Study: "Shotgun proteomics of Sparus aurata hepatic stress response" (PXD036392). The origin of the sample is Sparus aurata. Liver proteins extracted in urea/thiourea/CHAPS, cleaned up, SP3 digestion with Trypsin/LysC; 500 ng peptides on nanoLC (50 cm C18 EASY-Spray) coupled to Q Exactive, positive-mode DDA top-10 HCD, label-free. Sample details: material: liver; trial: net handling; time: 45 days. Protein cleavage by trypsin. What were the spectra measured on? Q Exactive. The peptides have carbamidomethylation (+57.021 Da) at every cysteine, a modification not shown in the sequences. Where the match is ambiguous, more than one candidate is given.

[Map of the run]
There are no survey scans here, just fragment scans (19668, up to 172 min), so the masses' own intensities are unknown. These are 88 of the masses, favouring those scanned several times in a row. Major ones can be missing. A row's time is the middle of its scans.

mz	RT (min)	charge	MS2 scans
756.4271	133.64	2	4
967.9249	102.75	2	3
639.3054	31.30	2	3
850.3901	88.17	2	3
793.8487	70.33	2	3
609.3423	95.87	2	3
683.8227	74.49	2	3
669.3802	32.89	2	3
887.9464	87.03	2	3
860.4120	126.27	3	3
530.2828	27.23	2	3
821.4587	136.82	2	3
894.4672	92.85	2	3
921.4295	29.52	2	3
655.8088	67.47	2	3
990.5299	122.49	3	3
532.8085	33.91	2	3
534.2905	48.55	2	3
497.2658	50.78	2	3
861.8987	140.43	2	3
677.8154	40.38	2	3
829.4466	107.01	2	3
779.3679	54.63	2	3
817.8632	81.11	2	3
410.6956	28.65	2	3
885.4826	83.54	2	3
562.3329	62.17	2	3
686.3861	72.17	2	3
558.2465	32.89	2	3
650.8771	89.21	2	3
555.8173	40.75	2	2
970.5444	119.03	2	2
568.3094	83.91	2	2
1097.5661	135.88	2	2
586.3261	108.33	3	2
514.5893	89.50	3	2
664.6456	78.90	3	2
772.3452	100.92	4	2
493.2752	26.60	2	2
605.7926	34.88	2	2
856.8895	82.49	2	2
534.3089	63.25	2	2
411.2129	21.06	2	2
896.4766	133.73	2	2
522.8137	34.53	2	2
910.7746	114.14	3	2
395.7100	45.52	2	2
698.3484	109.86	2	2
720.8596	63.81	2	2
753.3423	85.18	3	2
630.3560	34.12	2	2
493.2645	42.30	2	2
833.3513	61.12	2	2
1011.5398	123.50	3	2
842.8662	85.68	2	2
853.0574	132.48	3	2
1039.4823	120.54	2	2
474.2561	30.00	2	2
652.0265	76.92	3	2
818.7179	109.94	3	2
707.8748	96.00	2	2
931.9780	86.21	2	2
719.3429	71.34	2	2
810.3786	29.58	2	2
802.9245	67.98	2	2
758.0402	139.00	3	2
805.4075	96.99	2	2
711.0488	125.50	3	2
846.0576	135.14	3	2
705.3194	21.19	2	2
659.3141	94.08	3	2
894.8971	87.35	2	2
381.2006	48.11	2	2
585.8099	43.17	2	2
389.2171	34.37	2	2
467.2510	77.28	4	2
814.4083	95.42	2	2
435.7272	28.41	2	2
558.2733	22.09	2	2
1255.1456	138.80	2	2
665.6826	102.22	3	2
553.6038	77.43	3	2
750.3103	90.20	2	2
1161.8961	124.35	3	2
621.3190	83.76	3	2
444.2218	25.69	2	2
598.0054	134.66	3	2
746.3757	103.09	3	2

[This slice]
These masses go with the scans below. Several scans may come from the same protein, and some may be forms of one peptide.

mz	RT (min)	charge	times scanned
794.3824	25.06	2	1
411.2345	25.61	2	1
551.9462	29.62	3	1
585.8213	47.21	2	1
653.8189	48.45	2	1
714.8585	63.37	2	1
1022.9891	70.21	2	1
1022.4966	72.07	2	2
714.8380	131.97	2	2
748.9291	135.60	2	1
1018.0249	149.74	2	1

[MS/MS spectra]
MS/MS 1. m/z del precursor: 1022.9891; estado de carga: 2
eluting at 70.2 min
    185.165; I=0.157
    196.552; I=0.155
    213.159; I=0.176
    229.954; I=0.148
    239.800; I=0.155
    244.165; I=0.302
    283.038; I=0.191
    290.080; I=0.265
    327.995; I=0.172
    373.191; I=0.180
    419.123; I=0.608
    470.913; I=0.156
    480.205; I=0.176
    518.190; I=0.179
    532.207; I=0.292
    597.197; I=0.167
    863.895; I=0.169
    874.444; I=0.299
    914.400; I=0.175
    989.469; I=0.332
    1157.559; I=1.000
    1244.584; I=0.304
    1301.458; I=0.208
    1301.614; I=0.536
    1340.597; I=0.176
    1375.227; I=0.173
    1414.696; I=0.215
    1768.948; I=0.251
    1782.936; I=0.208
Possible sequences:
1) IVCEELGSPAN[+0.9840]SAVNCVPK (prob. 95%)
Matched peaks:
1157.559: y11
419.123: int(CEE)
1301.614: y13
989.469: y9
1244.584: y12
244.165: y2
874.444: y8
532.207: int(CEEL)
290.080: int(CE)
1414.696: y14
373.191: b3
518.190: int(VCEE)
213.159: b2
185.165: a2

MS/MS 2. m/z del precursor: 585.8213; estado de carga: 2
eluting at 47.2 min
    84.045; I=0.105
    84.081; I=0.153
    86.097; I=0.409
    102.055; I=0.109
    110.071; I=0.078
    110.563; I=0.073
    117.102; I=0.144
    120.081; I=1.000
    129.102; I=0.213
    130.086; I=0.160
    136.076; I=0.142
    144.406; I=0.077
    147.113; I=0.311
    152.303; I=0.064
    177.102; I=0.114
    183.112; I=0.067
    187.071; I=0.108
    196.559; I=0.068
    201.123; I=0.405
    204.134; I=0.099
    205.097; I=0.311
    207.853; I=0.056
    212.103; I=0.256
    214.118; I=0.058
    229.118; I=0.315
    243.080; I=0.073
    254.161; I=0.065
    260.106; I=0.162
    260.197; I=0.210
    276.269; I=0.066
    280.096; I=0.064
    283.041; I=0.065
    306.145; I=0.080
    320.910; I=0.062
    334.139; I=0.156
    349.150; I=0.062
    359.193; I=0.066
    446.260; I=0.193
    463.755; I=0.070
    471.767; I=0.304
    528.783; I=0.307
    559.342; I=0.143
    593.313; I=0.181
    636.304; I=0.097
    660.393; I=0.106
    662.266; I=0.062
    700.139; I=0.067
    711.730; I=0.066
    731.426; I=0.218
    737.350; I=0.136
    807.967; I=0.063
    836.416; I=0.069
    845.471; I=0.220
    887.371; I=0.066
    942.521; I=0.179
Possible sequences:
1) VEPNATIGEIK (prob. 99%)
Matched peaks:
86.097: immonium L/I
201.123: a2
229.118: b2
147.113: y1
471.767: y9 2+
845.471: y8
731.426: y7
129.102: y1-H2O
260.197: y2
446.260: y4
942.521: y9
130.086: y1-NH3
84.081: immonium K-NH3
559.342: y5
102.055: immonium E
660.393: y6
84.045: immonium E-H2O

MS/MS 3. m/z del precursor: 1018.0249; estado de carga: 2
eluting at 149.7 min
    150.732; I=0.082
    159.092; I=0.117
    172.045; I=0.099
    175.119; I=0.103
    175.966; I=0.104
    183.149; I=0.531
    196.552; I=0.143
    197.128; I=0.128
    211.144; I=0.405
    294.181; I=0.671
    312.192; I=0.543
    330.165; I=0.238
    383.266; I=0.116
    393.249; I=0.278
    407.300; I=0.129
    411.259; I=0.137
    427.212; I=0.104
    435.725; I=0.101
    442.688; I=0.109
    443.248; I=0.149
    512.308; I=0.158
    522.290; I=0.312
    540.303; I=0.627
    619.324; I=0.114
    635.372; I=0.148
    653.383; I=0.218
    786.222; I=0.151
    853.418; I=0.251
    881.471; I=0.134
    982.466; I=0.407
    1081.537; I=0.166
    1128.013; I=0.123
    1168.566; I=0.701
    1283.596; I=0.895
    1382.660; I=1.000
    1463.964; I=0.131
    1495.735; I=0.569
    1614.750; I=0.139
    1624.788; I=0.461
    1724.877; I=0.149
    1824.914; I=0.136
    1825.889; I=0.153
Possible sequences:
1) PLTVEIVDSVEAYAEMLR (prob. 99%)
Matched peaks:
1382.660: y12
1283.596: y11
1168.566: y10
294.181: b3-H2O
540.303: b5
1495.735: y13
312.192: b3
183.149: a2
1624.788: y14
982.466: y8
211.144: b2
522.290: b5-H2O
393.249: b4-H2O
853.418: y7
330.165: int(TVE)
653.383: b6
1081.537: y9
512.308: a5
443.248: int(LTVE)
635.372: b6-H2O
411.259: b4
1824.914: y16
383.266: a4
619.324: y5
175.119: y1

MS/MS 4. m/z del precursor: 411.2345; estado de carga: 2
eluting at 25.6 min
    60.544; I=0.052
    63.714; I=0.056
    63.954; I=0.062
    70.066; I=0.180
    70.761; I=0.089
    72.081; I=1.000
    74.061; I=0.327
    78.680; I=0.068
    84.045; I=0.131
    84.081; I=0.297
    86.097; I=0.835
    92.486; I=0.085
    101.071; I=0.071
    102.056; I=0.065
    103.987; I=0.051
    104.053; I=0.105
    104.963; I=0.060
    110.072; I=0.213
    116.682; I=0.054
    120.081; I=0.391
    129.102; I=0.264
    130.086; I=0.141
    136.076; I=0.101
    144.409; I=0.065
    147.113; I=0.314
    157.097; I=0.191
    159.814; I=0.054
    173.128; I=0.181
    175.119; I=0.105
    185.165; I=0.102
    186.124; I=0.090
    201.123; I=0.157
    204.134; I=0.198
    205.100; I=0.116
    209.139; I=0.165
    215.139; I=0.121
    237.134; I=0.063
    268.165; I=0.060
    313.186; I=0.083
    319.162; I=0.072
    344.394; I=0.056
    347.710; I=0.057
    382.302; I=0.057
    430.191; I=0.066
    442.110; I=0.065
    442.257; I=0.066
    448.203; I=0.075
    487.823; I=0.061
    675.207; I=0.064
Possible sequences: unidentified

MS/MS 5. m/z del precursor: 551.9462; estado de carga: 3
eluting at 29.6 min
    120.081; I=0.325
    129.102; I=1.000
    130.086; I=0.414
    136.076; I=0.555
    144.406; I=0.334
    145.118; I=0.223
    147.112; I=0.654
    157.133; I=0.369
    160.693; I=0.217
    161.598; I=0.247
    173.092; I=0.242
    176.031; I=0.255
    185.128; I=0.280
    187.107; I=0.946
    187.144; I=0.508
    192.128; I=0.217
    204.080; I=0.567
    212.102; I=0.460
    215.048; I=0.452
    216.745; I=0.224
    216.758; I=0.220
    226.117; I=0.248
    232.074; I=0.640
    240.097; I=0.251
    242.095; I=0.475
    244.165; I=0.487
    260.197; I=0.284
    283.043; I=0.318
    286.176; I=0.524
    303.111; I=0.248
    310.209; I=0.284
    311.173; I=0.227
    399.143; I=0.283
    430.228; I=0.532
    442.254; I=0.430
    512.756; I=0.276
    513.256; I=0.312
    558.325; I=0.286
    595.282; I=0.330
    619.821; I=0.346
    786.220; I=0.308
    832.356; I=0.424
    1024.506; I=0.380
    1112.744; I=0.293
Possible sequences:
1) ACALTIAEEHKPGEK (prob. 99%)
Matched peaks:
129.102: y1-H2O
147.112: y1
232.074: b2
204.080: a2
430.228: y4
286.176: int(ALT)
130.086: y1-NH3
1024.506: y9
619.821: y11 2+
513.256: y9 2+ isotope
558.325: y5
512.756: y9 2+
303.111: b3

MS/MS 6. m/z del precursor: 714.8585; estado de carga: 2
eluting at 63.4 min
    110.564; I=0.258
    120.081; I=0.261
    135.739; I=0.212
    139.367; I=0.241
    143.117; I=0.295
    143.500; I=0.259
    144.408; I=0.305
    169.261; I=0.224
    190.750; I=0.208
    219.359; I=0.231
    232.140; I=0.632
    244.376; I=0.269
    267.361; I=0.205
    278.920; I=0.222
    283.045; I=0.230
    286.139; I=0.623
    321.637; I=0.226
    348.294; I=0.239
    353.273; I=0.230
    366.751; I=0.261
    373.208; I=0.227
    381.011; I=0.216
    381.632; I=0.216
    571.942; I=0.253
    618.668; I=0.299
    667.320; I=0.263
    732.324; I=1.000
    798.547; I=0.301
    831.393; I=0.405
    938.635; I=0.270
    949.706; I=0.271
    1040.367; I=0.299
Possible sequences:
1) GIDLAQVSGSGPDGR (prob. 90%)
Matched peaks:
732.324: y8
232.140: y2
286.139: b3
831.393: y9
143.117: a2

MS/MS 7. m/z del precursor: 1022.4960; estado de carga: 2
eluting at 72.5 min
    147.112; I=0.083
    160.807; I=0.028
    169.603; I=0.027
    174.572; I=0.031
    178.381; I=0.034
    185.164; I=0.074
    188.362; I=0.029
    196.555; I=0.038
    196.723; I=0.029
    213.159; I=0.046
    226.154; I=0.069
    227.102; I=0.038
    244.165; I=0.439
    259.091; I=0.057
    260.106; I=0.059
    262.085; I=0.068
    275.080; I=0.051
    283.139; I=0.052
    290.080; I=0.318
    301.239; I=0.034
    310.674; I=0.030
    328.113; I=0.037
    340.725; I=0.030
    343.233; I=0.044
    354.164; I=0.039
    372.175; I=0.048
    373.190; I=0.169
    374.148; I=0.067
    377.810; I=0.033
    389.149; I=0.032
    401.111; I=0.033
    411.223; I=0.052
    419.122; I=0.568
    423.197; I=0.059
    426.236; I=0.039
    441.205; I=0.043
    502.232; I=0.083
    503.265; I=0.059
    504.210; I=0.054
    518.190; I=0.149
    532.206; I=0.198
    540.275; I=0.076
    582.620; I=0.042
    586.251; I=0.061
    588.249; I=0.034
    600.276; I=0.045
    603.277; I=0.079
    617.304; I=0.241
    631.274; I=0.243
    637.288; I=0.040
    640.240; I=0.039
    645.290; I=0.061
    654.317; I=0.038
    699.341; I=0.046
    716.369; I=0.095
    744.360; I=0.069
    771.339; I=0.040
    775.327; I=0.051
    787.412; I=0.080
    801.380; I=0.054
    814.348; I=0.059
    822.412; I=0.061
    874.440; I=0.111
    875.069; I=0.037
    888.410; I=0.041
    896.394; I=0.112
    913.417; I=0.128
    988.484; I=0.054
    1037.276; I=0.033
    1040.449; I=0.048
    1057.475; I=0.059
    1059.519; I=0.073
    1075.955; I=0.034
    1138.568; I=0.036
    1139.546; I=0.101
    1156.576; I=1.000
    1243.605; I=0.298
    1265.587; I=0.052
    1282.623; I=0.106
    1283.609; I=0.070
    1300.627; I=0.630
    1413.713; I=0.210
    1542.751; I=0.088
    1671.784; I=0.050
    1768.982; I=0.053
Compared with scan 1, this peptide measures about 0.99 Da lighter. Recurring here: scan 1's b2, b3, y2 and y8. Shifted by that mass: scan 1's y9 to 988.484, y11 to 1156.576, y12 to 1243.605, y13 to 1300.627, y14 to 1413.713.
Possible sequences:
1) IVCEELGSPANSAVNCVPK (prob. 99%)
Matched peaks:
1156.576: y11
1300.627: y13
419.122: int(CEE)
244.165: y2
290.080: int(CE)
1243.605: y12
631.274: b5
617.304: y5
1413.713: y14
532.206: int(CEEL)
373.190: b3
518.190: int(VCEE)
874.440: y8
1282.623: y13-H2O
1139.546: y11-NH3
716.369: y6
1542.751: y15
147.112: y1
502.232: b4
787.412: y7
603.277: a5
540.275: int(PANSAV)
185.164: a2
1059.519: y10
1283.609: y13-NH3
226.154: y2-H2O
744.360: b6
262.085: int(CE-CO)
374.148: int(VNC)
260.106: int(VC)
503.265: y4
259.091: int(EE)
801.380: b7
988.484: y9
283.139: int(PAN)
275.080: int(NC)
1671.784: y16
372.175: int(EEL)
213.159: b2
699.341: y6-NH3
600.276: y5-NH3
343.233: y3
441.205: int(PANSA)
888.410: b8
354.164: int(EEL-H2O)
1138.568: y11-H2O
401.111: int(CEE-H2O)
389.149: int(VCE)

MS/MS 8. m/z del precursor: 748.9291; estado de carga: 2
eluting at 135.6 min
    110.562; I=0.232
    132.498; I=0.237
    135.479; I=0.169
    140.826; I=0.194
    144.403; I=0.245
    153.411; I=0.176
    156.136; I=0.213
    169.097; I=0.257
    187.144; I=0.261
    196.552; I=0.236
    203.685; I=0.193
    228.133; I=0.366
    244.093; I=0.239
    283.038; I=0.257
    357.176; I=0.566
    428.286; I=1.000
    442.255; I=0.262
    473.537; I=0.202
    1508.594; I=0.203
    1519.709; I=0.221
Possible sequences:
1) LNEILQNMLPALK (prob. 90%)
Matched peaks:
428.286: y4
357.176: b3
228.133: b2

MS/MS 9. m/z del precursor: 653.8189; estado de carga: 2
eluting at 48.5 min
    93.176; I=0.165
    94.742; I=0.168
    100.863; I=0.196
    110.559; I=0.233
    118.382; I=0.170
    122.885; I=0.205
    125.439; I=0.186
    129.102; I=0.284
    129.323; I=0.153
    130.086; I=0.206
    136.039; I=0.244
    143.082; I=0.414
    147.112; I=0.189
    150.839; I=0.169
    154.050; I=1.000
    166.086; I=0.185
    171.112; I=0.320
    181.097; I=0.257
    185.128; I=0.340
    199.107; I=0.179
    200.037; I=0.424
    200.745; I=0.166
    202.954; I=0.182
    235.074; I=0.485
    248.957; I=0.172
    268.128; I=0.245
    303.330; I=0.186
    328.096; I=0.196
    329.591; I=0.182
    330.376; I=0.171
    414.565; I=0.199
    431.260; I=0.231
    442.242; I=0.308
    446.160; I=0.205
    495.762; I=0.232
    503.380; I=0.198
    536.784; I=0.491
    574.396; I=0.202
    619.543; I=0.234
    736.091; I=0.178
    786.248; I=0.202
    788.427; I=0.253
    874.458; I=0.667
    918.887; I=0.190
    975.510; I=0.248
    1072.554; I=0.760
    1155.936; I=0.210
Possible sequences:
1) SM[+15.9949]PTSGALDNVAK (prob. 90%)
Matched peaks:
1072.554: y11
874.458: y9
536.784: y11 2+
235.074: b2
129.102: y1-H2O
975.510: y10
268.128: b3-CH4SO
431.260: y4
130.086: y1-NH3
147.112: y1

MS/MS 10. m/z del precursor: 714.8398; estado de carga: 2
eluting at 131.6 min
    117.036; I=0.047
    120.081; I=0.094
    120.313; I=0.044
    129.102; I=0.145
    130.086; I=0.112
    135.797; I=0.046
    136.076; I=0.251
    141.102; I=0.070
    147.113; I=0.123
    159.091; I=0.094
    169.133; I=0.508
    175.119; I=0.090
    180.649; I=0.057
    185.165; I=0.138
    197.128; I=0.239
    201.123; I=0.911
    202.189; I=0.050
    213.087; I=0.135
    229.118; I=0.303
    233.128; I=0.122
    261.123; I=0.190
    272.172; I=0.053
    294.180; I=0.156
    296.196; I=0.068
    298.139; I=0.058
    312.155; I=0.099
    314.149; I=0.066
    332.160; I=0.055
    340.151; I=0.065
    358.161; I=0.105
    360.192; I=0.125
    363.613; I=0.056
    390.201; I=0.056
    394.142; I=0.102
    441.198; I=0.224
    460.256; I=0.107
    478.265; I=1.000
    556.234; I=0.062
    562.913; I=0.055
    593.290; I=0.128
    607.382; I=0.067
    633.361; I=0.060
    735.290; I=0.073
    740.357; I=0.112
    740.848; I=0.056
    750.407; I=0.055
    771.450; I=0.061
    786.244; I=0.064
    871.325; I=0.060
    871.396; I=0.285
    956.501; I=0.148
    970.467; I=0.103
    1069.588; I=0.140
Possible sequences:
1) DLETVMFDPSFK (prob. 99%)
Matched peaks:
478.265: y4
201.123: a2
229.118: b2
871.396: y7
441.198: b4-H2O
294.180: y2
129.102: y1-H2O
213.087: int(DP)
593.290: y5
147.113: y1
130.086: y1-NH3
740.357: y6
460.256: y4-H2O
358.161: b3
970.467: y8
394.142: int(MFD)
120.081: immonium F
340.151: b3-H2O
332.160: int(TVM)
Probable second peptide in the scan: YPVLGEYYALLK [z=2] - b2 261.123, b3 360.192, y5 607.382, y8 956.501, y9 1069.588

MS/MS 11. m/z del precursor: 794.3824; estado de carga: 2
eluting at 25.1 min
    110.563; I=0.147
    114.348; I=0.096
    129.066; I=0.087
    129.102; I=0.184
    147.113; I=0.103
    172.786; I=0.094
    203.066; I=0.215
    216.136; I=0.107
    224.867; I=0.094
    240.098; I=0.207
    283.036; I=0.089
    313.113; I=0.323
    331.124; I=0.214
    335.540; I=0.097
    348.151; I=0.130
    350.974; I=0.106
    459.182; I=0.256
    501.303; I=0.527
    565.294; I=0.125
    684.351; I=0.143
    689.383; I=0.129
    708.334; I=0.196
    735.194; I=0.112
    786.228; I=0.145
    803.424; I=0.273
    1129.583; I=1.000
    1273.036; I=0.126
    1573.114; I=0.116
Possible sequences:
1) DSQQPTQNSTPSGLK (prob. 99%)
Matched peaks:
1129.583: y11
501.303: y5
313.113: b3-H2O
803.424: y8
459.182: b4
203.066: b2
331.124: b3
129.102: y1-H2O
684.351: y13-H2O 2+
689.383: y7
565.294: y11 2+
147.113: y1

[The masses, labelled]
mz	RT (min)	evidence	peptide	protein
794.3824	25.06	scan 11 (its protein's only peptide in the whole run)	DSQQPTQNSTPSGLK	cln6a (rests on one peptide)
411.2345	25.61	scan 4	unknown	-
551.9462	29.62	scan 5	ACALTIAEEHKPGEK	SDHA
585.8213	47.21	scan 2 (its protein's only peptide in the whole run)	VEPNATIGEIK	TECR (rests on one peptide)
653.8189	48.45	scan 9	SM[+15.9949]PTSGALDNVAK	efcab7
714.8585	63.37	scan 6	GIDLAQVSGSGPDGR	DLAT
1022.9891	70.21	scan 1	IVCEELGSPAN[+0.9840]SAVNCVPK	efcab7
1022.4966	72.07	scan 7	IVCEELGSPANSAVNCVPK	efcab7
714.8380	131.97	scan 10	DLETVMFDPSFK	efcab7
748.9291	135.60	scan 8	LNEILQNMLPALK	apobb.1
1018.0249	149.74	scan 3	PLTVEIVDSVEAYAEMLR	efcab7

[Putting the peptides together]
- Scans 1, 3, 7, 9 and 10: 4 peptides of Phosphoglucomutase 1 (efcab7, A0A671W698). These scans cover residues 242-259, 295-313, 393-405 and 503-514 of its 621 residues.